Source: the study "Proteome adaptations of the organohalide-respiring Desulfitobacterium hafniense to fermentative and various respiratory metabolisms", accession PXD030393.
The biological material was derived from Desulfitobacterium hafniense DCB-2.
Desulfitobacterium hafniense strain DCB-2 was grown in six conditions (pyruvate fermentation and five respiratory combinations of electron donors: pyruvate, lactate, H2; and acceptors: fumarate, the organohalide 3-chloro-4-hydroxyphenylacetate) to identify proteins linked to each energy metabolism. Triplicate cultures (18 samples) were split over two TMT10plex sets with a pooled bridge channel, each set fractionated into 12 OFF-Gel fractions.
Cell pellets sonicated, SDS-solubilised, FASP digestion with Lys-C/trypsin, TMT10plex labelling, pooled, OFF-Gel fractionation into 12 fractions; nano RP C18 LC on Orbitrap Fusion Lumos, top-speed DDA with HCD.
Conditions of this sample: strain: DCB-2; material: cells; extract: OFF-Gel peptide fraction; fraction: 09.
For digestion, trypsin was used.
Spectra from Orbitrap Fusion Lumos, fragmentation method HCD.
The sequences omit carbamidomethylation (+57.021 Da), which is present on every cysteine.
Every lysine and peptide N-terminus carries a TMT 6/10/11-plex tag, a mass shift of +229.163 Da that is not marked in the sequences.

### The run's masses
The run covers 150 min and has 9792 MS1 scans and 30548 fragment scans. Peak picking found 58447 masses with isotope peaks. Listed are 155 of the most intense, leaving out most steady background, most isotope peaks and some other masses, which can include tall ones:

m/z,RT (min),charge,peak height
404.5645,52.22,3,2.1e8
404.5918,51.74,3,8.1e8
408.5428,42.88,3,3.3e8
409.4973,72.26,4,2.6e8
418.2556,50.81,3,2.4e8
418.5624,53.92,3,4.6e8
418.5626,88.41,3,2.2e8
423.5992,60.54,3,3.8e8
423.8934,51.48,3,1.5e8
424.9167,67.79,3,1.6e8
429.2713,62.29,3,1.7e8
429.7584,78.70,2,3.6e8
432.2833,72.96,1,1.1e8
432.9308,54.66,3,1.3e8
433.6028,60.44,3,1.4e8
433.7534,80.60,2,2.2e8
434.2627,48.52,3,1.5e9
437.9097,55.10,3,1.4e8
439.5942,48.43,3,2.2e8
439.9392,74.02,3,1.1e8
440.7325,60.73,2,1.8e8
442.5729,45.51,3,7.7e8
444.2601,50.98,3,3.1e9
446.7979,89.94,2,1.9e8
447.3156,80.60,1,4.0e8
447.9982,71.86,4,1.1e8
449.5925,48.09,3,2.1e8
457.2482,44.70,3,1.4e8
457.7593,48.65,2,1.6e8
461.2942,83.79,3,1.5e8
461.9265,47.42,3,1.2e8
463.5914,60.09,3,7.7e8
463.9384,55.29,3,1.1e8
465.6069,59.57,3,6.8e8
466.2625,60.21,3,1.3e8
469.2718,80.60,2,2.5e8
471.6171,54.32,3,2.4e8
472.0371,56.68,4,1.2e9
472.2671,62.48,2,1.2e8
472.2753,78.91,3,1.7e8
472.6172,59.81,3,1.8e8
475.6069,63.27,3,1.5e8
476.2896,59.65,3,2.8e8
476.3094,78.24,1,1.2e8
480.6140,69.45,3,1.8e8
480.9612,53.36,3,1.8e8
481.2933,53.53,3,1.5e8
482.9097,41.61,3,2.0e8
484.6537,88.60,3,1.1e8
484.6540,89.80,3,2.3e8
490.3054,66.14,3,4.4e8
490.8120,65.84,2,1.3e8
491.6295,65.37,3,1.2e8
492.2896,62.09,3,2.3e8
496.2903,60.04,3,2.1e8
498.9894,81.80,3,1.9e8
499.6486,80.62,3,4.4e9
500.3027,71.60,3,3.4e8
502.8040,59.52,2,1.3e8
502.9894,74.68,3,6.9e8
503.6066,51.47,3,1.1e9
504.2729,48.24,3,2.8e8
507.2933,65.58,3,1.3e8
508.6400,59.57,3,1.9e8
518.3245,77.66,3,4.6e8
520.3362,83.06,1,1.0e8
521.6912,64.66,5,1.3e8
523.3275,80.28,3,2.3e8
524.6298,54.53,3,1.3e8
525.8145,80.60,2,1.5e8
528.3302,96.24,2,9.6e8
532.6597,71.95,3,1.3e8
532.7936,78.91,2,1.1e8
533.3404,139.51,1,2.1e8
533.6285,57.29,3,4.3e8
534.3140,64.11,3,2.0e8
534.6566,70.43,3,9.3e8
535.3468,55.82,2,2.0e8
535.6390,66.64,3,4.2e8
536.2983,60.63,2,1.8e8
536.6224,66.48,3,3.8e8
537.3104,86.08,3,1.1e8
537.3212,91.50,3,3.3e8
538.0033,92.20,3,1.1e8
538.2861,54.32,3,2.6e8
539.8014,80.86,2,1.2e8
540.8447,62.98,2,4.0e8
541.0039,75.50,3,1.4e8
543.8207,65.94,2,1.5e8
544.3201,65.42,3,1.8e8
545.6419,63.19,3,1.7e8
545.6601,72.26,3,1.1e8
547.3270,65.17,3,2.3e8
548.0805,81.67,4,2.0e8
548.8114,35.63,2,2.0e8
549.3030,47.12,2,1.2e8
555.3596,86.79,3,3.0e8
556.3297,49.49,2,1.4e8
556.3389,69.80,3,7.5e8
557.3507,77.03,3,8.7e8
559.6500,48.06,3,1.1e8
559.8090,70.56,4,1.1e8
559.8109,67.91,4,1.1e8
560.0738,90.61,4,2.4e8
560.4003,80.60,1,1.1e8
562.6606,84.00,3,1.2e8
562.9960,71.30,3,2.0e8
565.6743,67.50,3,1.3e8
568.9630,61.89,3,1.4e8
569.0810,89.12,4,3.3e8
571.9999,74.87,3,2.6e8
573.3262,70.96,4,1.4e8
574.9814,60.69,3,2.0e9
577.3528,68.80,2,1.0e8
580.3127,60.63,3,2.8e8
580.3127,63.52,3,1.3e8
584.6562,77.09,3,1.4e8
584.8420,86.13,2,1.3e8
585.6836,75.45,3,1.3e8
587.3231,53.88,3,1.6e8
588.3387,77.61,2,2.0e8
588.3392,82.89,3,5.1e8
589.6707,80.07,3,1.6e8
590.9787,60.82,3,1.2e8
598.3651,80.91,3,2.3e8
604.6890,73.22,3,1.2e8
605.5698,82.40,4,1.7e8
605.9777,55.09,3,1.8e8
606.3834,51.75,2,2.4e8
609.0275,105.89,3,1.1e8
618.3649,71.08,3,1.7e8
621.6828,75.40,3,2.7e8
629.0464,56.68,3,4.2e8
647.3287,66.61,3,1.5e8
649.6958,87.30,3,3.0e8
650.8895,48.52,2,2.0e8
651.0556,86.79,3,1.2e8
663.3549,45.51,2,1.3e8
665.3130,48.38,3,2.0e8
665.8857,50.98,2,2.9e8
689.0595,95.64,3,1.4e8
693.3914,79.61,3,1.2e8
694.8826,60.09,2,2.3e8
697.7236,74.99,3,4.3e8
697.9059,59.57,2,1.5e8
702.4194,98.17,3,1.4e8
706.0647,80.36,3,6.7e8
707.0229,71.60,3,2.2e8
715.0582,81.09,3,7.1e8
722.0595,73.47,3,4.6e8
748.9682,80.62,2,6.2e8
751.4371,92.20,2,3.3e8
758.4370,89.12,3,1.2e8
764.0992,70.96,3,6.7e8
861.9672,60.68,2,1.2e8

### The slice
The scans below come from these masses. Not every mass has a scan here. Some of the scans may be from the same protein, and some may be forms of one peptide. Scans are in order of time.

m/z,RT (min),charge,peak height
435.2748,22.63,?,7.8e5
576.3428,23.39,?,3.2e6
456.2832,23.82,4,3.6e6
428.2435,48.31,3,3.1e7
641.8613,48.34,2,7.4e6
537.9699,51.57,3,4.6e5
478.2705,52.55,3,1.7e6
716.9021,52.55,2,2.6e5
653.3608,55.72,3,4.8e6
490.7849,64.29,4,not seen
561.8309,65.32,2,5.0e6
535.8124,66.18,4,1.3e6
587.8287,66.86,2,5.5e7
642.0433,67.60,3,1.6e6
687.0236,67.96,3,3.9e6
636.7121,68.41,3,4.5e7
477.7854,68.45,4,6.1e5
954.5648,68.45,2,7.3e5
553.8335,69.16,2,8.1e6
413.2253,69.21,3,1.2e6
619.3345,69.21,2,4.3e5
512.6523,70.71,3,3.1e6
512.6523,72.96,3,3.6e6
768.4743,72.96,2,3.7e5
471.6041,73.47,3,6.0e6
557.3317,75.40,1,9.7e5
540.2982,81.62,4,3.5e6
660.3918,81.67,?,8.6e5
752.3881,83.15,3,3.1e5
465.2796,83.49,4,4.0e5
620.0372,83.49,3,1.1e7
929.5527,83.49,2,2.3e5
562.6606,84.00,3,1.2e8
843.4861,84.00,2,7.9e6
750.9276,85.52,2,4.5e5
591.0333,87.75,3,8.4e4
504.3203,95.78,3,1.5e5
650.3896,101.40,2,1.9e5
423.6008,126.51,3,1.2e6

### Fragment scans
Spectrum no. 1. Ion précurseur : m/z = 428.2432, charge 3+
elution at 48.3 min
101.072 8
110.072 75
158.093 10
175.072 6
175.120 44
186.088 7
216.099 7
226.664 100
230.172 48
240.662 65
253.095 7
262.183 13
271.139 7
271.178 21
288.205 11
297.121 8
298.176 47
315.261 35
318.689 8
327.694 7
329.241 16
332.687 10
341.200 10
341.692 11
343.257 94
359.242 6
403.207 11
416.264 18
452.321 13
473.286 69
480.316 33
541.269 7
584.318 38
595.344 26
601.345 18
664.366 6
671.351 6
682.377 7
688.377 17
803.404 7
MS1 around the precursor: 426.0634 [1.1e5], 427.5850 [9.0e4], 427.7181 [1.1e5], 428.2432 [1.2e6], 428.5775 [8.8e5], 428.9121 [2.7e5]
ID: LHDSQGGAIR
Confidence: 0.99
Peak identities: {"101.072": "imm Q", "110.072": "imm H", "158.093": "y1-NH3", "175.120": "y1", "186.088": "int QG", "216.099": "int SQ", "230.172": "whole tag", "240.662": "b2^2", "253.095": "int HD", "271.178": "y2-NH3", "288.205": "y2", "298.176": "b3^2", "315.261": "a1", "332.687": "b4-H2O^2", "341.692": "b4^2", "343.257": "b1", "359.242": "y3", "416.264": "y4", "452.321": "a2", "473.286": "y5", "480.316": "b2", "584.318": "y6-NH3", "595.344": "b3", "601.345": "y6", "664.366": "b4-H2O", "671.351": "y7-NH3", "682.377": "b4", "688.377": "y7", "803.404": "y8"}

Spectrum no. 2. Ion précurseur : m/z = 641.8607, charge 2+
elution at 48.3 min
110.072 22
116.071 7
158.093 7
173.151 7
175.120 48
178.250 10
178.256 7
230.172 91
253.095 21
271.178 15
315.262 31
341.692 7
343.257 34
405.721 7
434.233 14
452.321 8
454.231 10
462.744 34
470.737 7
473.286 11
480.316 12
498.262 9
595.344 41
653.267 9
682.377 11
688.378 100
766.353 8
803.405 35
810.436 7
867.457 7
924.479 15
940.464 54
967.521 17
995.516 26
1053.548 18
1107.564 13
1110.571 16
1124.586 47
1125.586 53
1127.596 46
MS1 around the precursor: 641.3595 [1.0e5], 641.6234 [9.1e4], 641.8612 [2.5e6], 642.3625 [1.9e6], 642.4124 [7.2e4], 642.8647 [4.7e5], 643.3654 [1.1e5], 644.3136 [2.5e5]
Same neutral mass as scan 1, at another charge and at about the same time. Shared peaks include that scan's b1, b2, b3, b4, y1, y5, y7 and y8.
ID: LHDSQGGAIR
Confidence: 0.99
Peak identities: {"110.072": "imm H", "158.093": "y1-NH3", "175.120": "y1", "230.172": "whole tag", "253.095": "int HD", "271.178": "y2-NH3", "315.262": "a1", "343.257": "b1", "405.721": "b5^2", "434.233": "b6^2", "452.321": "a2", "454.231": "b7-NH3^2", "462.744": "b7^2", "470.737": "y9^2", "473.286": "y5", "480.316": "b2", "498.262": "b8^2", "595.344": "b3", "682.377": "b4", "688.378": "y7", "803.405": "y8", "810.436": "b5", "867.457": "b6", "924.479": "b7", "940.464": "y9", "967.521": "a8", "995.516": "b8"}

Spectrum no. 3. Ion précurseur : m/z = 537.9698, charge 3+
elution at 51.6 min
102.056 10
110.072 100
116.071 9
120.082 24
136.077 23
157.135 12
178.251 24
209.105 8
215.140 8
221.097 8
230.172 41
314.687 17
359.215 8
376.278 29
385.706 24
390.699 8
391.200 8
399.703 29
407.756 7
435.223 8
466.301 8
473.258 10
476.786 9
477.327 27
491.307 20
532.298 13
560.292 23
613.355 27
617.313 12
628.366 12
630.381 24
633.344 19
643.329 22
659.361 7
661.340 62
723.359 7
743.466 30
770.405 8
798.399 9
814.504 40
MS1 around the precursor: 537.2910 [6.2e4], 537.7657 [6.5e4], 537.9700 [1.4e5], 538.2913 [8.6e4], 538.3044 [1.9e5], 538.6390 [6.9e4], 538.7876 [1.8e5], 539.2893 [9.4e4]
ID: ENSTHALH[+15.9949]TK
Confidence: 0.90
Peak identities: {"102.056": "imm E", "110.072": "imm H", "209.105": "int HA", "230.172": "whole tag", "359.215": "b1", "376.278": "y1", "390.699": "b5-H2O^2", "391.200": "b5-H2O^2 13C", "399.703": "b5^2", "407.756": "y5^2", "435.223": "b6^2", "473.258": "b2", "477.327": "y2", "532.298": "prec-NH3^3", "560.292": "b3", "613.355": "y3-NH3", "630.381": "y3", "633.344": "a4", "643.329": "b4-H2O", "661.340": "b4", "743.466": "y4", "770.405": "a5", "798.399": "b5", "814.504": "y5"}

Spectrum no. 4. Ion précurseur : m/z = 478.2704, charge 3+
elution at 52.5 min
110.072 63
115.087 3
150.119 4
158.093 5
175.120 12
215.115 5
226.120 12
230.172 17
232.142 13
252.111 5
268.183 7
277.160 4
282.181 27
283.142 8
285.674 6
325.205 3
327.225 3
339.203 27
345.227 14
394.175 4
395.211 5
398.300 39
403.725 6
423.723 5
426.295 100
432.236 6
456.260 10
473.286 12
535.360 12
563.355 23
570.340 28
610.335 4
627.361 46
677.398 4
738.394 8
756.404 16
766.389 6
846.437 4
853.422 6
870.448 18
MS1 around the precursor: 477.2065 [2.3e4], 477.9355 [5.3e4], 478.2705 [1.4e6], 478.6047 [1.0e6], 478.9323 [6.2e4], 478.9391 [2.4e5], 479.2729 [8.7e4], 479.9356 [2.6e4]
ID: PVHNEGPQIGR
Confidence: 0.99
Peak identities: {"110.072": "imm H", "158.093": "y1-NH3", "175.120": "y1", "215.115": "y2-NH3", "226.120": "int PQ", "230.172": "whole tag", "232.142": "y2", "252.111": "int HN", "277.160": "y5-NH3^2", "282.181": "b3^2", "283.142": "int GPQ", "285.674": "y5^2", "327.225": "b1", "339.203": "b4^2", "345.227": "y3", "395.211": "b5-NH3^2", "398.300": "a2", "403.725": "b5^2", "423.723": "b6-NH3^2", "426.295": "b2", "432.236": "b6^2", "456.260": "y4-NH3", "473.286": "y4", "535.360": "a3", "563.355": "b3", "570.340": "y5", "610.335": "y6-NH3", "627.361": "y6", "677.398": "b4", "738.394": "y7-H2O", "756.404": "y7", "846.437": "b6-NH3", "853.422": "y8-NH3", "870.448": "y8"}

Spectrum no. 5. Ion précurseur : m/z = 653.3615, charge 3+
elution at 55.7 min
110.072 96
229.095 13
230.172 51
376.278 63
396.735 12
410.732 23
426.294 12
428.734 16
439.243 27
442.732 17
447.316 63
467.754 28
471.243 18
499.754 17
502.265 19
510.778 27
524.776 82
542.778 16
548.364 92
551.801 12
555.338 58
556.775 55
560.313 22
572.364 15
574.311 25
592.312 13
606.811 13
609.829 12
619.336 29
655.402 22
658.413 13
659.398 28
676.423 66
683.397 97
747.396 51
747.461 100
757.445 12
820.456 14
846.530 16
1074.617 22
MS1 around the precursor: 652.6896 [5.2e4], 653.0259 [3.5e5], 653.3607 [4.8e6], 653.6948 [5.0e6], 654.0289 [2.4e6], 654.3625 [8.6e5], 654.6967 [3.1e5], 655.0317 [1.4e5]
ID: M[+15.9949]LEQHGGNVAQTAK
Confidence: 0.99
Peak identities: {"110.072": "imm H", "229.095": "int GGN", "230.172": "whole tag", "376.278": "y1", "426.294": "b2-CH4SO", "442.732": "b5^2", "447.316": "y2", "471.243": "b6^2", "499.754": "b7^2", "548.364": "y3", "555.338": "b3-CH4SO", "556.775": "b8^2", "619.336": "b3", "658.413": "y4-H2O", "659.398": "y4-NH3", "676.423": "y4", "683.397": "b4-CH4SO", "747.396": "b4", "747.461": "y5", "820.456": "b5-CH4SO", "846.530": "y6", "1074.617": "y9"}

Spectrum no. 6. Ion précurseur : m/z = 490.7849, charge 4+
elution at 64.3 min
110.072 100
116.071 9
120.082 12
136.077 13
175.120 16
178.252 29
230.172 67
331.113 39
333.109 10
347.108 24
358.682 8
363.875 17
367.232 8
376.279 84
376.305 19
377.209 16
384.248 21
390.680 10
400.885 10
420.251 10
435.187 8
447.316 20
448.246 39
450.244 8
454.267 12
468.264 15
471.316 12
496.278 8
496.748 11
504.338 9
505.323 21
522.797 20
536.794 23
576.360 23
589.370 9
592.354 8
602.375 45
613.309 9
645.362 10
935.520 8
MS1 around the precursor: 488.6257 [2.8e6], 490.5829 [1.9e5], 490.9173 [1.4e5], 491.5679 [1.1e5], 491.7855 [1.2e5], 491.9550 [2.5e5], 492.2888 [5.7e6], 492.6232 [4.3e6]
ID: RYSEGLHQAIEAK
Confidence: 0.99
Peak identities: {"110.072": "imm H", "136.077": "imm Y", "230.172": "whole tag", "376.279": "y1", "400.885": "b8^3", "447.316": "y2", "468.264": "b6^2", "536.794": "b7^2", "576.360": "y3", "935.520": "b6"}

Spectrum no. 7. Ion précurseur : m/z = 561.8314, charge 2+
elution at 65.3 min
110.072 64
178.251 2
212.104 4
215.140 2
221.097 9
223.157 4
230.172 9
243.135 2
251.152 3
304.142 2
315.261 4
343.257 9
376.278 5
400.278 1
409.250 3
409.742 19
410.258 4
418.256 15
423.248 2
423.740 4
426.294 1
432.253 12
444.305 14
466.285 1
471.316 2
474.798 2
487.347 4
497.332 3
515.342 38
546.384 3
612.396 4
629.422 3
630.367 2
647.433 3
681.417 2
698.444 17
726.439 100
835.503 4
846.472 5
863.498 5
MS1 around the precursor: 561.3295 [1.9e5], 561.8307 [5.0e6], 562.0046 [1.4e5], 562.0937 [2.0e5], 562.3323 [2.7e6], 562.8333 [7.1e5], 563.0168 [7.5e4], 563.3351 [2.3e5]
ID: no confident match

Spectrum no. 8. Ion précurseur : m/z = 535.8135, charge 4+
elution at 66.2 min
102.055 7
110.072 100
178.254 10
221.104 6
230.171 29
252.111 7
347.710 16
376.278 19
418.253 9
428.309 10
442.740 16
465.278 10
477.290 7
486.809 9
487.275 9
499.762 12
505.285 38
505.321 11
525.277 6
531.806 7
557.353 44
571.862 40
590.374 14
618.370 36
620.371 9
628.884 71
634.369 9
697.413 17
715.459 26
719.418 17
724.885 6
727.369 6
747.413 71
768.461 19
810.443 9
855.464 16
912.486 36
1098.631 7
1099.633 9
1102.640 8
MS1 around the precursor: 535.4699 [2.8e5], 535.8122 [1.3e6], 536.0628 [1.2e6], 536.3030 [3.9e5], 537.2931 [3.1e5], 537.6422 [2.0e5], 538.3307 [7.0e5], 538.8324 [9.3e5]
ID: TSSLEHNAVTRPLEK
Confidence: 0.99
Peak identities: {"102.055": "imm E", "110.072": "imm H", "230.171": "whole tag", "252.111": "int HN", "376.278": "y1", "418.253": "b2", "442.740": "b6^2", "465.278": "y10^3", "477.290": "a3", "486.809": "y6^2", "487.275": "b3-H2O", "499.762": "b7^2", "505.285": "b3", "505.321": "y2", "571.862": "y8^2", "590.374": "a4", "618.370": "b4", "620.371": "y9-NH3^2", "628.884": "y9^2", "697.413": "y10^2", "715.459": "y4", "719.418": "a5", "747.413": "b5"}

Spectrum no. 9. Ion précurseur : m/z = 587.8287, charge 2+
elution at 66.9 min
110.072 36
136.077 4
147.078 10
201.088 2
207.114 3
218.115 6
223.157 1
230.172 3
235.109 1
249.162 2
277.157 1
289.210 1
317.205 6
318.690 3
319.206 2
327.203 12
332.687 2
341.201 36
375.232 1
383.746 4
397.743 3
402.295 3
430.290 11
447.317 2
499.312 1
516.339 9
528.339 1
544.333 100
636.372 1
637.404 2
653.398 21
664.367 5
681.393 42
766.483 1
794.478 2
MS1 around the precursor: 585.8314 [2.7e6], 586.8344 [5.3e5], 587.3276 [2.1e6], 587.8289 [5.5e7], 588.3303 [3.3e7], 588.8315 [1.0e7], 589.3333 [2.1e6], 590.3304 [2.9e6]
ID: SLNHIYAQ
Confidence: 0.99
Peak identities: {"110.072": "imm H", "136.077": "imm Y", "147.078": "y1", "201.088": "y2-NH3", "207.114": "int YA-CO", "218.115": "y2", "230.172": "whole tag", "235.109": "int YA", "249.162": "int IY-CO", "277.157": "int IY", "289.210": "a1", "317.205": "b1", "332.687": "b4-NH3^2", "341.201": "b4^2", "397.743": "b5^2", "402.295": "a2", "430.290": "b2", "516.339": "a3", "544.333": "b3", "653.398": "a4", "664.367": "b4-NH3", "681.393": "b4", "766.483": "a5", "794.478": "b5"}

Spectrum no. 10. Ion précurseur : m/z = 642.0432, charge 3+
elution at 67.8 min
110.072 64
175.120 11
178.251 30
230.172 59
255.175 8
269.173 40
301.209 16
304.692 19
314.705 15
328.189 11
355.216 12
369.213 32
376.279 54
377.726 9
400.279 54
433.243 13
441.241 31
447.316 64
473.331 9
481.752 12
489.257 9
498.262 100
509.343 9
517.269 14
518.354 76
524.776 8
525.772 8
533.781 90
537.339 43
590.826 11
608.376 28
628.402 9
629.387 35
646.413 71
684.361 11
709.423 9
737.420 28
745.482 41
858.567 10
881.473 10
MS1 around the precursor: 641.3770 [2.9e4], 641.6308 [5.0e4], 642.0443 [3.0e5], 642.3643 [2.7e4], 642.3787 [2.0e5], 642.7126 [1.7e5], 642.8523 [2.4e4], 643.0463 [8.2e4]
ID: none found

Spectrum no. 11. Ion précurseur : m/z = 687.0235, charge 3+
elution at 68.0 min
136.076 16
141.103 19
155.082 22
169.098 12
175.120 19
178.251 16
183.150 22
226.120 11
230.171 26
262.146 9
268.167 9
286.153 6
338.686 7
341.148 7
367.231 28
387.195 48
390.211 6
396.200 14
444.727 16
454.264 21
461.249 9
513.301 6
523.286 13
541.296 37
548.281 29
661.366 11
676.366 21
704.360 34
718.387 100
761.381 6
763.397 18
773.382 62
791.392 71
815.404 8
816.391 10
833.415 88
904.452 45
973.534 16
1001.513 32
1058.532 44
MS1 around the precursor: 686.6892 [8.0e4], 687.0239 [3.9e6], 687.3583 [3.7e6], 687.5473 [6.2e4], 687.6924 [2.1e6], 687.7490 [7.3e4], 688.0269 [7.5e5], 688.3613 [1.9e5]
ID: HSSYSPLGPAN[+0.9840]GLSASQR
Confidence: 0.99
Peak identities: {"136.076": "imm Y", "141.103": "int PA-CO", "155.082": "int GP", "169.098": "int PA", "175.120": "y1", "226.120": "int GPA", "230.171": "whole tag", "262.146": "b3-H2O^2", "268.167": "int PLG", "286.153": "y2-NH3", "341.148": "int GPAN[+0.9840]", "367.231": "b1", "387.195": "b5-H2O^2", "390.211": "y3", "396.200": "b5^2", "444.727": "b6^2", "454.264": "b2", "461.249": "y4", "513.301": "a3", "523.286": "b3-H2O", "541.296": "b3", "548.281": "y5", "661.366": "y6", "676.366": "a4", "704.360": "b4", "718.387": "y7", "763.397": "a5", "773.382": "b5-H2O", "791.392": "b5", "815.404": "y8-H2O", "816.391": "y8-NH3", "833.415": "y8", "904.452": "y9"}

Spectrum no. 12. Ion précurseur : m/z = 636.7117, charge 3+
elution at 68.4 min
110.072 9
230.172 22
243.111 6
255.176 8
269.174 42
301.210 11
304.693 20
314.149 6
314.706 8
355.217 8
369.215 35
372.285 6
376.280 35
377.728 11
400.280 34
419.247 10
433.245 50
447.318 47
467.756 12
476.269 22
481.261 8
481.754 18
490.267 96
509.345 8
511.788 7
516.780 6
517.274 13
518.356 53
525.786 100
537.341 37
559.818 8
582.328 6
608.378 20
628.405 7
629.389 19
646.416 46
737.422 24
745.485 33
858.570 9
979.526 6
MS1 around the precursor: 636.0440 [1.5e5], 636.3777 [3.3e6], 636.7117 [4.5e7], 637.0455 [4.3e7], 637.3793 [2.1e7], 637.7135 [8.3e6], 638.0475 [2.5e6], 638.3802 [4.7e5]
ID: AVHAEQNALVQAAK
Confidence: 0.99
Peak identities: {"110.072": "imm H", "230.172": "whole tag", "243.111": "int QN", "269.174": "b3^2", "301.210": "b1", "304.693": "b4^2", "314.149": "int QNA", "369.215": "b5^2", "372.285": "a2", "376.280": "y1", "400.280": "b2", "433.245": "b6^2", "447.318": "y2", "481.261": "b7-H2O^2", "481.754": "b7-NH3^2", "490.267": "b7^2", "509.345": "a3", "516.780": "b8-H2O^2", "517.274": "b8-NH3^2", "518.356": "y3", "525.786": "b8^2", "537.341": "b3", "582.328": "b9^2", "608.378": "b4", "628.405": "y4-H2O", "629.389": "y4-NH3", "646.416": "y4", "737.422": "b5", "745.485": "y5", "858.570": "y6", "979.526": "b7"}

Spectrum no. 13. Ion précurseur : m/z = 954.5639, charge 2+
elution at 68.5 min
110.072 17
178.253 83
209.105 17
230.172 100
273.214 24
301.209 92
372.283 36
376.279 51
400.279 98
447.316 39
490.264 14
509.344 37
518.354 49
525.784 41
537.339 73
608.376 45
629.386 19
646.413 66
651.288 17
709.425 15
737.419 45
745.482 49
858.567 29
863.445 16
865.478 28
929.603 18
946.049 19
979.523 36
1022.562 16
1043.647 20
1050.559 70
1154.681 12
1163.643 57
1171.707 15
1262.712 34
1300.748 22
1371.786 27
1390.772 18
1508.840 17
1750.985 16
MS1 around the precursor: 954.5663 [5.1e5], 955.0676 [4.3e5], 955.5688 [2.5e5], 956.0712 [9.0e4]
The same neutral mass as scan 12, at another charge and at about the same time. Recurring here: scan 12's b7^2, b8^2, y1, y2, y3, y4, y5 and y6.
ID: AVHAEQNALVQAAK
Confidence: 0.99
Peak identities: {"110.072": "imm H", "209.105": "int HA", "230.172": "whole tag", "273.214": "a1", "301.209": "b1", "372.283": "a2", "376.279": "y1", "400.279": "b2", "447.316": "y2", "490.264": "b7^2", "509.344": "a3", "518.354": "y3", "525.784": "b8^2", "537.339": "b3", "608.376": "b4", "629.386": "y4-NH3", "646.413": "y4", "709.425": "a5", "737.419": "b5", "745.482": "y5", "858.567": "y6", "865.478": "b6", "929.603": "y7", "946.049": "prec-NH3^2", "979.523": "b7", "1022.562": "a8", "1043.647": "y8", "1050.559": "b8", "1154.681": "y9-NH3", "1163.643": "b9", "1171.707": "y9", "1262.712": "b10", "1300.748": "y10", "1371.786": "y11", "1390.772": "b11", "1508.840": "y12"}

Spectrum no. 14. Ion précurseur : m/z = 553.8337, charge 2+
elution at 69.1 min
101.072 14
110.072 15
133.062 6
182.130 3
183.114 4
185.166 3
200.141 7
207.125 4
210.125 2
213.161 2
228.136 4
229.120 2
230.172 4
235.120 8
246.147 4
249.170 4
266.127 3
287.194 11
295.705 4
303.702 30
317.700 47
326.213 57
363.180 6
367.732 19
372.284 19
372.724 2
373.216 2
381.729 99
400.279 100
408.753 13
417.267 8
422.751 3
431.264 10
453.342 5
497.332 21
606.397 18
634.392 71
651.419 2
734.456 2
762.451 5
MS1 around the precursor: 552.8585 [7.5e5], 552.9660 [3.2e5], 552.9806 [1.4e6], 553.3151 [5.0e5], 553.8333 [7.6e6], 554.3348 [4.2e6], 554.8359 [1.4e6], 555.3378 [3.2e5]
ID: GIPHQVLN
Confidence: 0.99
Peak identities: {"101.072": "imm Q", "110.072": "imm H", "133.062": "y1", "185.166": "int VL-CO", "207.125": "int PH-CO", "213.161": "int VL", "228.136": "y2-H2O", "229.120": "y2-NH3", "230.172": "whole tag", "235.120": "int PH", "246.147": "y2", "266.127": "int HQ", "287.194": "b1", "317.700": "b4^2", "363.180": "int PHQ", "372.284": "a2", "372.724": "b5-H2O^2", "373.216": "b5-NH3^2", "381.729": "b5^2", "400.279": "b2", "422.751": "b6-NH3^2", "431.264": "b6^2", "497.332": "b3", "606.397": "a4", "634.392": "b4", "734.456": "a5", "762.451": "b5"}

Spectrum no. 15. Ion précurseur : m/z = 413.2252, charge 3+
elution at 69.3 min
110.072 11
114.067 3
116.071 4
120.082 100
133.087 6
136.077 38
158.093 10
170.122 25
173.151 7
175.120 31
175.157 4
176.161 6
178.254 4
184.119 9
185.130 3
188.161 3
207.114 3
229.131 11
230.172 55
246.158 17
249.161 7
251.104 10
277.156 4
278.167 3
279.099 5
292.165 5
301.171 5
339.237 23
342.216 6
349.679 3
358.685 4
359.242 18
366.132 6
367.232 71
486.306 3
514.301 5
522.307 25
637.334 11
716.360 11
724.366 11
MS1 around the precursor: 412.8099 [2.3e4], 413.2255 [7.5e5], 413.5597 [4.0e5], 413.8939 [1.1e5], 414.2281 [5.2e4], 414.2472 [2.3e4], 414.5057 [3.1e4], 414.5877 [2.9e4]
ID: HFSDYLAR
Confidence: 0.99
Peak identities: {"110.072": "imm H", "120.082": "imm F", "136.077": "imm Y", "158.093": "y1-NH3", "175.120": "y1", "184.119": "b1^2", "185.130": "int LA", "229.131": "y2-NH3", "230.172": "whole tag", "246.158": "y2", "249.161": "int YL-CO", "251.104": "int DY-CO", "277.156": "int YL", "279.099": "int DY", "292.165": "b3-H2O^2", "301.171": "b3^2", "339.237": "a1", "342.216": "y3-NH3", "349.679": "b4-H2O^2", "358.685": "b4^2", "359.242": "y3", "366.132": "int SDY", "367.232": "b1", "486.306": "a2", "514.301": "b2", "522.307": "y4", "637.334": "y5", "716.360": "b4", "724.366": "y6"}

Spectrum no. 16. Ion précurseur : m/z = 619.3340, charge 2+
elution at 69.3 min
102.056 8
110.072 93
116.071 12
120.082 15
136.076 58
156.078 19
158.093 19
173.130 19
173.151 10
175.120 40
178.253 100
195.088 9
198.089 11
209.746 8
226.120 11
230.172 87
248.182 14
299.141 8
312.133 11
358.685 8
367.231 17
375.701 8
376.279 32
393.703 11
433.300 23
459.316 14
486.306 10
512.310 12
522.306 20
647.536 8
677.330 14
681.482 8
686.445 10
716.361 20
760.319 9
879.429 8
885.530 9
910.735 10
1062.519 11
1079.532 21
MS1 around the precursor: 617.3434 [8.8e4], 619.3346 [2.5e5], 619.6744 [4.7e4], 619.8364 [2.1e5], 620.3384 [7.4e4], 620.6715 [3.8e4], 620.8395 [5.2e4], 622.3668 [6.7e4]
The same neutral mass as scan 15, at another charge and at about the same time. Shared peaks include that scan's b1, b4, b4^2, y1 and y4.
ID: HFSDYLAR
Confidence: 0.90
Peak identities: {"110.072": "imm H", "120.082": "imm F", "136.076": "imm Y", "158.093": "y1-NH3", "175.120": "y1", "230.172": "whole tag", "358.685": "b4^2", "367.231": "b1", "486.306": "a2", "522.306": "y4", "716.361": "b4", "879.429": "b5"}

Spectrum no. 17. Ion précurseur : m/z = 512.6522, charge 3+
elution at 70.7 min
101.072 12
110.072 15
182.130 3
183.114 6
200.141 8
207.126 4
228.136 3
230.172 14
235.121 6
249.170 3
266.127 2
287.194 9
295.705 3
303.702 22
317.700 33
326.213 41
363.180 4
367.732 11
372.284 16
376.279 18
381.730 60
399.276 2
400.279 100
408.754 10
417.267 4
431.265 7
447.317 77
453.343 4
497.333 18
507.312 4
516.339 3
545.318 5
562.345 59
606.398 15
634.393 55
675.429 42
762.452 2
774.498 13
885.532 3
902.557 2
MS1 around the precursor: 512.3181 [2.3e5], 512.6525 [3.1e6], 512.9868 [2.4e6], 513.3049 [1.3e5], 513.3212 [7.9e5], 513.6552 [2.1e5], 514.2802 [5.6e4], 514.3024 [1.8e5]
Relative to scan 14, the neutral mass is about 429.28 Da heavier. Recurring here: that scan's b1, b2, b3, b4, b4^2, b5, b5^2 and b6^2. Moved by the same mass: that scan's y1 to 562.345 (y3 here), y2 to 675.429 (y4 here).
ID: GIPHQVLN[+0.9840]AK
Confidence: 0.99
Peak identities: {"101.072": "imm Q", "110.072": "imm H", "200.141": "int QV-CO", "207.126": "int PH-CO", "228.136": "int QV", "230.172": "whole tag", "235.121": "int PH", "266.127": "int HQ", "287.194": "b1", "317.700": "b4^2", "363.180": "int PHQ", "372.284": "a2", "376.279": "y1", "381.730": "b5^2", "400.279": "b2", "431.265": "b6^2", "447.317": "y2", "497.333": "b3", "545.318": "b8^2", "562.345": "y3", "606.398": "a4", "634.393": "b4", "675.429": "y4", "762.452": "b5", "774.498": "y5", "885.532": "y6-NH3", "902.557": "y6"}

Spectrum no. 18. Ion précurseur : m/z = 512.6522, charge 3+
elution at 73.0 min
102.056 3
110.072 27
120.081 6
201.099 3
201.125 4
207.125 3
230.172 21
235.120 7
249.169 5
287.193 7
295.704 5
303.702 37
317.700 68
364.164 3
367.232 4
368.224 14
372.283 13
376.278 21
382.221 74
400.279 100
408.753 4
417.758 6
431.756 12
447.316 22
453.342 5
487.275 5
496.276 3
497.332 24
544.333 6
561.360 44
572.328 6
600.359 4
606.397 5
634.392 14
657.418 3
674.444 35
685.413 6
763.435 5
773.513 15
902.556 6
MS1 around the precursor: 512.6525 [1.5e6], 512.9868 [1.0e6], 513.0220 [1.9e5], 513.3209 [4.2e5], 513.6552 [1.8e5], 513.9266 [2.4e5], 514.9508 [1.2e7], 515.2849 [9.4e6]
The same precursor as scan 17, but 2 min later. A modification may sit on another residue here, which would move the fragments between the two sites. The peaks in common include scan 17's b1, b2, b3, b4, b4^2, y1, y2 and y6.
ID: GIPHQ[+0.9840]VLNAK
Confidence: 0.99
Peak identities: {"110.072": "imm H", "207.125": "int PH-CO", "230.172": "whole tag", "235.120": "int PH", "287.193": "b1", "317.700": "b4^2", "364.164": "int PHQ[+0.9840]", "372.283": "a2", "376.278": "y1", "382.221": "b5^2", "400.279": "b2", "431.756": "b6^2", "447.316": "y2", "497.332": "b3", "544.333": "y3-NH3", "561.360": "y3", "572.328": "b9-NH3^2", "606.397": "a4", "634.392": "b4", "657.418": "y4-NH3", "674.444": "y4", "763.435": "b5", "773.513": "y5", "902.556": "y6"}

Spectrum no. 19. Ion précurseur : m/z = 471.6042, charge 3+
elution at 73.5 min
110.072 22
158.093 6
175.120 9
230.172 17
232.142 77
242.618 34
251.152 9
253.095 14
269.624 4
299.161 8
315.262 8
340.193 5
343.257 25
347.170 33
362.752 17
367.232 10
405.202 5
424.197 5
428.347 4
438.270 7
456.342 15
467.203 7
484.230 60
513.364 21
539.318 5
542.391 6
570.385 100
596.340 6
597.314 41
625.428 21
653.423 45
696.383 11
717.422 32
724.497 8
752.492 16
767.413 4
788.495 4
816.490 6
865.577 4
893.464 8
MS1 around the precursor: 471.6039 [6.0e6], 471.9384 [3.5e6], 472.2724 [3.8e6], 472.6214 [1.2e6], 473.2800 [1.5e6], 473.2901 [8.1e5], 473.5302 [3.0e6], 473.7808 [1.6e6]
ID: LIGGM[+15.9949]VLHDGR
Confidence: 0.99
Peak identities: {"110.072": "imm H", "158.093": "y1-NH3", "175.120": "y1", "230.172": "whole tag", "232.142": "y2", "242.618": "y4^2", "251.152": "int LH", "253.095": "int HD", "299.161": "y5^2", "315.262": "a1", "343.257": "b1", "347.170": "y3", "428.347": "a2", "456.342": "b2", "467.203": "y4-NH3", "484.230": "y4", "513.364": "b3", "542.391": "a4", "570.385": "b4", "597.314": "y5", "653.423": "b5-CH4SO", "696.383": "y6", "717.422": "b5", "752.492": "b6-CH4SO", "788.495": "a6", "816.490": "b6", "865.577": "b7-CH4SO", "893.464": "y9-CH4SO"}

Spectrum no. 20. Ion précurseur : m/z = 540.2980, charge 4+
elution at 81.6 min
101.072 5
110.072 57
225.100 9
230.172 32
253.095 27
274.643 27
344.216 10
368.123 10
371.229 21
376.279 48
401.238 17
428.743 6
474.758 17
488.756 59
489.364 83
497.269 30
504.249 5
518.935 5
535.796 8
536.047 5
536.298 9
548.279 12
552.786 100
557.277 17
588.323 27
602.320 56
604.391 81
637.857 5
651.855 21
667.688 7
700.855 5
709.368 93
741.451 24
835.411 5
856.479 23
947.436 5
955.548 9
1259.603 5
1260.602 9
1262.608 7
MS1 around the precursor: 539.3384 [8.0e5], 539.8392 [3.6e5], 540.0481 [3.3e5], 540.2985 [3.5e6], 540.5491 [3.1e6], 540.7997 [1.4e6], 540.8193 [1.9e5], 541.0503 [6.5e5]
ID: unidentified

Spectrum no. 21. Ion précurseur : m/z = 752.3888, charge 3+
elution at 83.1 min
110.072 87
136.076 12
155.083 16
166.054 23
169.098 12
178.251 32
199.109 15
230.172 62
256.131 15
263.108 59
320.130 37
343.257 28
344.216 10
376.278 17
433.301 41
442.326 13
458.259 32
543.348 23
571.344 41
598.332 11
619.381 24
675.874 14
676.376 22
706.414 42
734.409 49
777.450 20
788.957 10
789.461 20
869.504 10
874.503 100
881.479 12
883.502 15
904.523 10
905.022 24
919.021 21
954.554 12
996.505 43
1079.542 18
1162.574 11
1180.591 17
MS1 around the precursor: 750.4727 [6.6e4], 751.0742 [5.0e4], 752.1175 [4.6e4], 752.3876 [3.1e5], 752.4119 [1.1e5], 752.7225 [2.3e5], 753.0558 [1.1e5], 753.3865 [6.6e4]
ID: NNIYFDM[+15.9949]THPASWGK
Confidence: 0.99
Peak identities: {"110.072": "imm H", "136.076": "imm Y", "169.098": "int PA", "230.172": "whole tag", "256.131": "int PAS", "344.216": "b1", "376.278": "y1", "433.301": "y2", "458.259": "b2", "543.348": "a3", "571.344": "b3", "619.381": "y3", "706.414": "y4", "734.409": "b4", "777.450": "y5", "874.503": "y6", "881.479": "b5", "996.505": "b6", "1079.542": "b7-CH4SO", "1180.591": "b8-CH4SO"}

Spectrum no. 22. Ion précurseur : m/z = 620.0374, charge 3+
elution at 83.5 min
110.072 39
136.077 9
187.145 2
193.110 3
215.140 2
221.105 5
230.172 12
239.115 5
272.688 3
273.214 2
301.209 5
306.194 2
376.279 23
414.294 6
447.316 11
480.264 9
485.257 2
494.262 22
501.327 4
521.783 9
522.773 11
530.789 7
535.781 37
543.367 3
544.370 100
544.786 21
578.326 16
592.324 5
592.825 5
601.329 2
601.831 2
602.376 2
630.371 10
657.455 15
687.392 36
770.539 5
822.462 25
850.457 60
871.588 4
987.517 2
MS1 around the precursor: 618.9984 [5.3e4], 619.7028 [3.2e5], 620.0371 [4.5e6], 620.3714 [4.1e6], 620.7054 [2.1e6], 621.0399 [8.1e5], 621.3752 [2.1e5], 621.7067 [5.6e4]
ID: AISEGYHTLIPAK
Confidence: 0.99
Peak identities: {"110.072": "imm H", "136.077": "imm Y", "187.145": "int TL-CO", "215.140": "int TL", "221.105": "int HT-H2O", "230.172": "whole tag", "239.115": "int HT", "272.688": "y3^2", "273.214": "a1", "301.209": "b1", "376.279": "y1", "414.294": "b2", "447.316": "y2", "485.257": "b7-H2O^2", "494.262": "b7^2", "501.327": "b3", "535.781": "b8-H2O^2", "544.370": "y3", "544.786": "b8^2", "592.324": "b9-H2O^2", "592.825": "b9-H2O^2 13C", "601.329": "b9^2", "601.831": "b9^2 13C", "602.376": "a4", "630.371": "b4", "657.455": "y4", "687.392": "b5", "770.539": "y5", "822.462": "a6", "850.457": "b6", "871.588": "y6", "987.517": "b7"}

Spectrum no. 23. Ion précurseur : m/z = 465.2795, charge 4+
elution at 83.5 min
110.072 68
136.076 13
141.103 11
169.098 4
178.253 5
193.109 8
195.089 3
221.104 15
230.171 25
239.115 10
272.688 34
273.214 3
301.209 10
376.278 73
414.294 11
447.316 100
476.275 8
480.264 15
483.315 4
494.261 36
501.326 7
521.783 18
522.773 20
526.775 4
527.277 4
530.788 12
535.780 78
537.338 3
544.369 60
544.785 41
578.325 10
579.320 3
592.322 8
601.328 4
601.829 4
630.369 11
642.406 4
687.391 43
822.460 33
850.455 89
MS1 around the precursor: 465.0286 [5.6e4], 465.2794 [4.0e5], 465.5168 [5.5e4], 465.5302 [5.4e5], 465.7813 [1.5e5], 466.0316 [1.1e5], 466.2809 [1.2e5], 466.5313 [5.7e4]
The same neutral mass as scan 22, at another charge and at about the same time. The peaks in common include scan 22's b6, b7^2, b8^2, b9^2, y1, y2, y3 and y3^2.
ID: AISEGYHTLIPAK
Confidence: 0.99
Peak identities: {"110.072": "imm H", "136.076": "imm Y", "141.103": "int PA-CO", "169.098": "int PA", "221.104": "int HT-H2O", "230.171": "whole tag", "239.115": "int HT", "272.688": "y3^2", "273.214": "a1", "301.209": "b1", "376.278": "y1", "414.294": "b2", "447.316": "y2", "483.315": "b3-H2O", "494.261": "b7^2", "501.326": "b3", "535.780": "b8-H2O^2", "544.369": "y3", "544.785": "b8^2", "592.322": "b9-H2O^2", "601.328": "b9^2", "601.829": "b9^2 13C", "630.369": "b4", "687.391": "b5", "822.460": "a6", "850.455": "b6"}

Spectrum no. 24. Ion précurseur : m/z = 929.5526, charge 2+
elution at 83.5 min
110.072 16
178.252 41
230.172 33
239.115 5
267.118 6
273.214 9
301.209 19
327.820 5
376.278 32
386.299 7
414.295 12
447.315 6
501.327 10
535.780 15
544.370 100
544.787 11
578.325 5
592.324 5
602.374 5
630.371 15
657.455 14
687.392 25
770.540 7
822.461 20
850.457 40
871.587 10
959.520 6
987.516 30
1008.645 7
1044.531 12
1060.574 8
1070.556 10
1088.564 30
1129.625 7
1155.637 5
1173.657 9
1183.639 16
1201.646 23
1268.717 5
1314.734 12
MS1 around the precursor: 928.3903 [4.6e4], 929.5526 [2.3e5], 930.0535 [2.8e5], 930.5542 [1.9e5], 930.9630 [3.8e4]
The same neutral mass as scan 22, at another charge and at about the same time. The peaks in common include scan 22's b7, b8^2, y1, y2, y3, y4, y5 and y6.
ID: AISEGYHTLIPAK
Confidence: 0.99
Peak identities: {"110.072": "imm H", "230.172": "whole tag", "239.115": "int HT", "273.214": "a1", "301.209": "b1", "376.278": "y1", "386.299": "a2", "414.295": "b2", "447.315": "y2", "501.327": "b3", "535.780": "b8-H2O^2", "544.370": "y3", "544.787": "b8^2", "592.324": "b9-H2O^2", "602.374": "a4", "630.371": "b4", "657.455": "y4", "687.392": "b5", "770.540": "y5", "822.461": "a6", "850.457": "b6", "871.587": "y6", "959.520": "a7", "987.516": "b7", "1008.645": "y7", "1060.574": "a8", "1070.556": "b8-H2O", "1088.564": "b8", "1173.657": "a9", "1183.639": "b9-H2O", "1201.646": "b9", "1314.734": "b10"}

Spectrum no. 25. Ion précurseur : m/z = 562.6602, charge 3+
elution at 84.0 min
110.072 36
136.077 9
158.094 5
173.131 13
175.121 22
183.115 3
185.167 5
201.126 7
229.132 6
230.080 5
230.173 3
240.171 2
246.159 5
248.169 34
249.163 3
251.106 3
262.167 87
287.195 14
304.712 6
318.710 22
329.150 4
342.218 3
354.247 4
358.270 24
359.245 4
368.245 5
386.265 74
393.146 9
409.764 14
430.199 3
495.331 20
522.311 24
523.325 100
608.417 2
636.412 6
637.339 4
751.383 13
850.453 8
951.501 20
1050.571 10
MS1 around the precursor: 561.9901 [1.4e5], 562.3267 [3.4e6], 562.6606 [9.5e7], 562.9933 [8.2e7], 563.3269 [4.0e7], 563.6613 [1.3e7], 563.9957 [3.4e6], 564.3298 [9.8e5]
ID: GVHIVTVNDYLAR
Confidence: 0.99
Peak identities: {"110.072": "imm H", "136.077": "imm Y", "158.094": "y1-NH3", "173.131": "int VT-CO", "175.121": "y1", "183.115": "int VT-H2O", "201.126": "int VT", "229.132": "y2-NH3", "230.080": "int ND", "230.173": "whole tag", "246.159": "y2", "262.167": "b3^2", "287.195": "b1", "318.710": "b4^2", "329.150": "int VND", "342.218": "y3-NH3", "358.270": "a2", "359.245": "y3", "368.245": "b5^2", "386.265": "b2", "393.146": "int NDY", "409.764": "b6-H2O^2", "430.199": "int TVND", "495.331": "a3", "522.311": "y4", "523.325": "b3", "608.417": "a4", "636.412": "b4", "637.339": "y5", "751.383": "y6", "850.453": "y7", "951.501": "y8", "1050.571": "y9"}

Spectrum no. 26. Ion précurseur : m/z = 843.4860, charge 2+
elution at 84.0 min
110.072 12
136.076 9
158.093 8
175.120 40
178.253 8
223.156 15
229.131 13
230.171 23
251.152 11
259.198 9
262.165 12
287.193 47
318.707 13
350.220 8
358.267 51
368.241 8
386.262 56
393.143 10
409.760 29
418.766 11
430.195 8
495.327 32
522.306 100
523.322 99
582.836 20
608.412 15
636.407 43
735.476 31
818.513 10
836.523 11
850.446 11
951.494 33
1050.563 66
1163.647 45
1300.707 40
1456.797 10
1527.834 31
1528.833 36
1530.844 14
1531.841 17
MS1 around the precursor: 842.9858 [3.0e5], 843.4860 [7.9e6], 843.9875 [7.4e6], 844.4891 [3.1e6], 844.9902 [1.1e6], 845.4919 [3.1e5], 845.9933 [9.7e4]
The same neutral mass as scan 25, at another charge and at about the same time. The peaks in common include that scan's b2, b3, b4, y1, y4, y7, y8 and y9.
ID: GVHIVTVNDYLAR
Confidence: 0.99
Peak identities: {"110.072": "imm H", "136.076": "imm Y", "158.093": "y1-NH3", "175.120": "y1", "223.156": "int HI-CO", "229.131": "y2-NH3", "230.171": "whole tag", "251.152": "int HI", "259.198": "a1", "287.193": "b1", "350.220": "int VHI", "358.267": "a2", "386.262": "b2", "393.143": "int NDY", "409.760": "b6-H2O^2", "418.766": "b6^2", "430.195": "int TVND", "495.327": "a3", "522.306": "y4", "523.322": "b3", "582.836": "b9^2", "608.412": "a4", "636.407": "b4", "735.476": "b5", "818.513": "b6-H2O", "836.523": "b6", "850.446": "y7", "951.494": "y8", "1050.563": "y9", "1163.647": "y10", "1300.707": "y11"}

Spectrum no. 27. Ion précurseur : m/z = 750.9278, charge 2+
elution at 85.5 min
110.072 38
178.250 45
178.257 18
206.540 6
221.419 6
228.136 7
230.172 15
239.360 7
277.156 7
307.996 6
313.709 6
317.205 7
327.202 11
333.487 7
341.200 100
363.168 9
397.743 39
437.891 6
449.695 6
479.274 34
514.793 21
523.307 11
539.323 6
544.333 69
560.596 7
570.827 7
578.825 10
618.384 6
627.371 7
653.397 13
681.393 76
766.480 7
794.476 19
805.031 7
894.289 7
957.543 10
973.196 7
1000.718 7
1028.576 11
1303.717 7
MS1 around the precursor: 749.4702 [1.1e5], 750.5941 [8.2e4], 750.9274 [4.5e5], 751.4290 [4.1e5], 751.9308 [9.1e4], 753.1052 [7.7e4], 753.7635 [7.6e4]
Relative to scan 9, the neutral mass is about 326.20 Da heavier. Shared peaks include scan 9's b1, b3, b4, b5 and b5^2.
ID: SLNHIYAQVIN
Confidence: 0.99
Peak identities: {"110.072": "imm H", "228.136": "y2-H2O", "230.172": "whole tag", "277.156": "int IY", "317.205": "b1", "327.202": "y3-H2O", "363.168": "int YAQ", "397.743": "b5^2", "479.274": "b6^2", "514.793": "b7^2", "544.333": "b3", "578.825": "b8^2", "653.397": "a4", "681.393": "b4", "766.480": "a5", "794.476": "b5", "957.543": "b6", "1028.576": "b7"}

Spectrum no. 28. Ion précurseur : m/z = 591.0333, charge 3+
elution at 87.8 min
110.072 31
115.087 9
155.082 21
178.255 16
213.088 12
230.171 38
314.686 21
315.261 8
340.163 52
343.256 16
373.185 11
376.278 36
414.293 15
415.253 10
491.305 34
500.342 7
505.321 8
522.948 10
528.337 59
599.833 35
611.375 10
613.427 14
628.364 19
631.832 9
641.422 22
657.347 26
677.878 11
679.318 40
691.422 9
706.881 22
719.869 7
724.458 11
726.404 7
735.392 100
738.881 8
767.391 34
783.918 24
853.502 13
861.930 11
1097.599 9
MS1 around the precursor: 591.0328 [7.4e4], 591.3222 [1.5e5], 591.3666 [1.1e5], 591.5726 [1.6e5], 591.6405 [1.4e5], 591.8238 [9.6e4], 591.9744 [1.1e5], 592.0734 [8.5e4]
ID: GQPVLVGTVSVEK
Confidence: 0.90
Peak identities: {"230.171": "whole tag", "376.278": "y1", "415.253": "b2", "505.321": "y2", "611.375": "b4", "691.422": "y4", "724.458": "b5"}

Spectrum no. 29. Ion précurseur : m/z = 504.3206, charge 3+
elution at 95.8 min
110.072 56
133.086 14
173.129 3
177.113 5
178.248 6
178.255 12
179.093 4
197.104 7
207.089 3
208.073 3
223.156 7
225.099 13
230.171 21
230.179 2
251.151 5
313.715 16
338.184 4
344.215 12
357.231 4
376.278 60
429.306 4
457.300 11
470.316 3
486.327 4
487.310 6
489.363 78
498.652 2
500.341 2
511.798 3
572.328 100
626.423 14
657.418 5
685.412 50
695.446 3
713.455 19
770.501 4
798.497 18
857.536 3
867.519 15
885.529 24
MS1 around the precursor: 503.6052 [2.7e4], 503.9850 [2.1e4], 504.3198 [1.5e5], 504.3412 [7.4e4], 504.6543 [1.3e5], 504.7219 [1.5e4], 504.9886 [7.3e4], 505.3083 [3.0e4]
ID: NLDLLSHLK
Confidence: 0.99
Peak identities: {"110.072": "imm H", "197.104": "int SH-CO", "207.089": "int SH-H2O", "223.156": "int HL-CO", "225.099": "int SH", "230.171": "whole tag", "251.151": "int HL", "313.715": "y3^2", "338.184": "int LSH", "344.215": "b1", "357.231": "y4^2", "376.278": "y1", "429.306": "a2", "457.300": "b2", "470.316": "y6^2", "489.363": "y2", "511.798": "b7^2", "572.328": "b3", "626.423": "y3", "657.418": "a4", "685.412": "b4", "695.446": "y4-H2O", "713.455": "y4", "770.501": "a5", "798.497": "b5", "857.536": "a6", "867.519": "b6-H2O", "885.529": "b6"}

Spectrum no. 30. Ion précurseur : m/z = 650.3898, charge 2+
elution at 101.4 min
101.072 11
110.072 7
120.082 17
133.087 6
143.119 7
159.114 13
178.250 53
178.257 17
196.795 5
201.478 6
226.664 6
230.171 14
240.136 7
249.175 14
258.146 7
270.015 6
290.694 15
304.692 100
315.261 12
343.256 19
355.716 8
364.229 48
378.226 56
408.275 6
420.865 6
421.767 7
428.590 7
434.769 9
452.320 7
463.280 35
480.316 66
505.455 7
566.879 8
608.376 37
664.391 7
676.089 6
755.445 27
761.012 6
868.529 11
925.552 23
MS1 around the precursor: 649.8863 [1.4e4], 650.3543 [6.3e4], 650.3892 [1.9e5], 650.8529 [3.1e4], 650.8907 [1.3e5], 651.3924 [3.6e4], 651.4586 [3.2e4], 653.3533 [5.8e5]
ID: IHQFLGLSVG
Confidence: 0.99
Peak identities: {"101.072": "imm Q", "110.072": "imm H", "120.082": "imm F", "230.171": "whole tag", "240.136": "int GLS-H2O", "258.146": "int GLS", "315.261": "a1", "343.256": "b1", "434.769": "b5^2", "452.320": "a2", "463.280": "b6^2", "480.316": "b2", "608.376": "b3", "755.445": "b4", "868.529": "b5", "925.552": "b6"}

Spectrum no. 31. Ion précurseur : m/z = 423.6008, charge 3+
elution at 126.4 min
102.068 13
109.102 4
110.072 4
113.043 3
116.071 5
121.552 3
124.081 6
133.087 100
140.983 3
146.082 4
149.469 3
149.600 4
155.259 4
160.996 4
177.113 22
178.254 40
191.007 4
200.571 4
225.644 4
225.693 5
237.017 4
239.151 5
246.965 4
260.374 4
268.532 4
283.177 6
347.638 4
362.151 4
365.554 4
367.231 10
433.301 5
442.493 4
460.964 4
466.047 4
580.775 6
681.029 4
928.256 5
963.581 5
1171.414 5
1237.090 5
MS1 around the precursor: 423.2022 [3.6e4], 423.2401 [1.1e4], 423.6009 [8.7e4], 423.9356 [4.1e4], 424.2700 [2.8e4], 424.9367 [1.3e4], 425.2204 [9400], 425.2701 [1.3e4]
ID: not identified

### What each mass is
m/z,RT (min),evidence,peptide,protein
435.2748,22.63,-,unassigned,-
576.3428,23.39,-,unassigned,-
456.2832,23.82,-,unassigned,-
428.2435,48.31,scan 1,LHDSQGGAIR,"Sigma54 specific transcriptional regulator, Fis family (B8FXK8)"
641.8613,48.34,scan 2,LHDSQGGAIR,"Sigma54 specific transcriptional regulator, Fis family (B8FXK8)"
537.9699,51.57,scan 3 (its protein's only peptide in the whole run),ENSTHALH[+15.9949]TK,Recombinase RmuC (B8G1J7) (rests on one peptide)
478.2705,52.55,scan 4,PVHNEGPQIGR,secA
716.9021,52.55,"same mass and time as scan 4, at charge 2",PVHNEGPQIGR,secA
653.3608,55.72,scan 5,M[+15.9949]LEQHGGNVAQTAK,"Sigma54 specific transcriptional regulator, Fis family (B8FXK8)"
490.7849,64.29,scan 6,RYSEGLHQAIEAK,secA
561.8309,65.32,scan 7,unassigned,-
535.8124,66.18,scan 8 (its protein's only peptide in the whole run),TSSLEHNAVTRPLEK,cysteine desulfurase (B8FZM4) (rests on one peptide)
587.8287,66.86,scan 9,SLNHIYAQ,rplR
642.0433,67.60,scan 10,unassigned,-
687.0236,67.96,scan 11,HSSYSPLGPAN[+0.9840]GLSASQR,mutL
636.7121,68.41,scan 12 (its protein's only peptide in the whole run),AVHAEQNALVQAAK,CMP/dCMP deaminase zinc-binding (B8FZ67) (rests on one peptide)
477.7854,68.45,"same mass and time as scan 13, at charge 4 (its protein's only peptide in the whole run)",AVHAEQNALVQAAK,CMP/dCMP deaminase zinc-binding (B8FZ67) (rests on one peptide)
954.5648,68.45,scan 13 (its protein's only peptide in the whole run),AVHAEQNALVQAAK,CMP/dCMP deaminase zinc-binding (B8FZ67) (rests on one peptide)
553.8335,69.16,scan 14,GIPHQVLN,secA
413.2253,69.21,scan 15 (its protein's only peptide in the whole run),HFSDYLAR,histidine kinase (B8G2A4) (rests on one peptide)
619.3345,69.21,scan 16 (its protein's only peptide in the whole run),HFSDYLAR,histidine kinase (B8G2A4) (rests on one peptide)
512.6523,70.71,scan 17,GIPHQVLN[+0.9840]AK,secA
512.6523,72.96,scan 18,GIPHQ[+0.9840]VLNAK,secA
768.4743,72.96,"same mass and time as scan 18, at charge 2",GIPHQ[+0.9840]VLNAK,secA
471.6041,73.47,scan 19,LIGGM[+15.9949]VLHDGR,secA
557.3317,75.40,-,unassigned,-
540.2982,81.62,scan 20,unassigned,-
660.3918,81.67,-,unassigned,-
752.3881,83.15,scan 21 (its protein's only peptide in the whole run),NNIYFDM[+15.9949]THPASWGK,Amidohydrolase 2 (B8FQI4) (rests on one peptide)
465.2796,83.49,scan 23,AISEGYHTLIPAK,mutL
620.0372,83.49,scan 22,AISEGYHTLIPAK,mutL
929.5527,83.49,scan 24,AISEGYHTLIPAK,mutL
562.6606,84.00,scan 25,GVHIVTVNDYLAR,secA
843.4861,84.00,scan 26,GVHIVTVNDYLAR,secA
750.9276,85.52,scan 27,SLNHIYAQVIN,rplR
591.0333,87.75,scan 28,GQPVLVGTVSVEK,secA
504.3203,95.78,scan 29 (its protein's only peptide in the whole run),NLDLLSHLK,Nitrite and sulphite reductase 4Fe-4S region (B8FX69) (rests on one peptide)
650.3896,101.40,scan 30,IHQFLGLSVG,secA
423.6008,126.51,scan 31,unassigned,-

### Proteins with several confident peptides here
- Scans 1, 2 and 5: 2 peptides of Sigma54 specific transcriptional regulator, Fis family (Dhaf_4608, B8FXK8). These scans cover residues 284-293 and 623-636 of its 666 residues.
- Scans 4, 6, 14, 17, 18, 19, 25, 26, 28 and 30: 8 peptides of Protein translocase subunit SecA (secA, Q24MT3). These scans cover residues 85-95, 122-134, 143-152, 327-339, 428-440, 452-461 and 804-814 of its 834 residues.
- Scans 9 and 27: 2 peptides of Large ribosomal subunit protein uL18 (rplR, B8G1Y2). These scans cover residues 36-46 of its 122 residues.
- Scans 11, 22, 23 and 24: 2 peptides of DNA mismatch repair protein MutL (mutL, B8FWE6). These scans cover residues 268-280 and 385-402 of its 730 residues.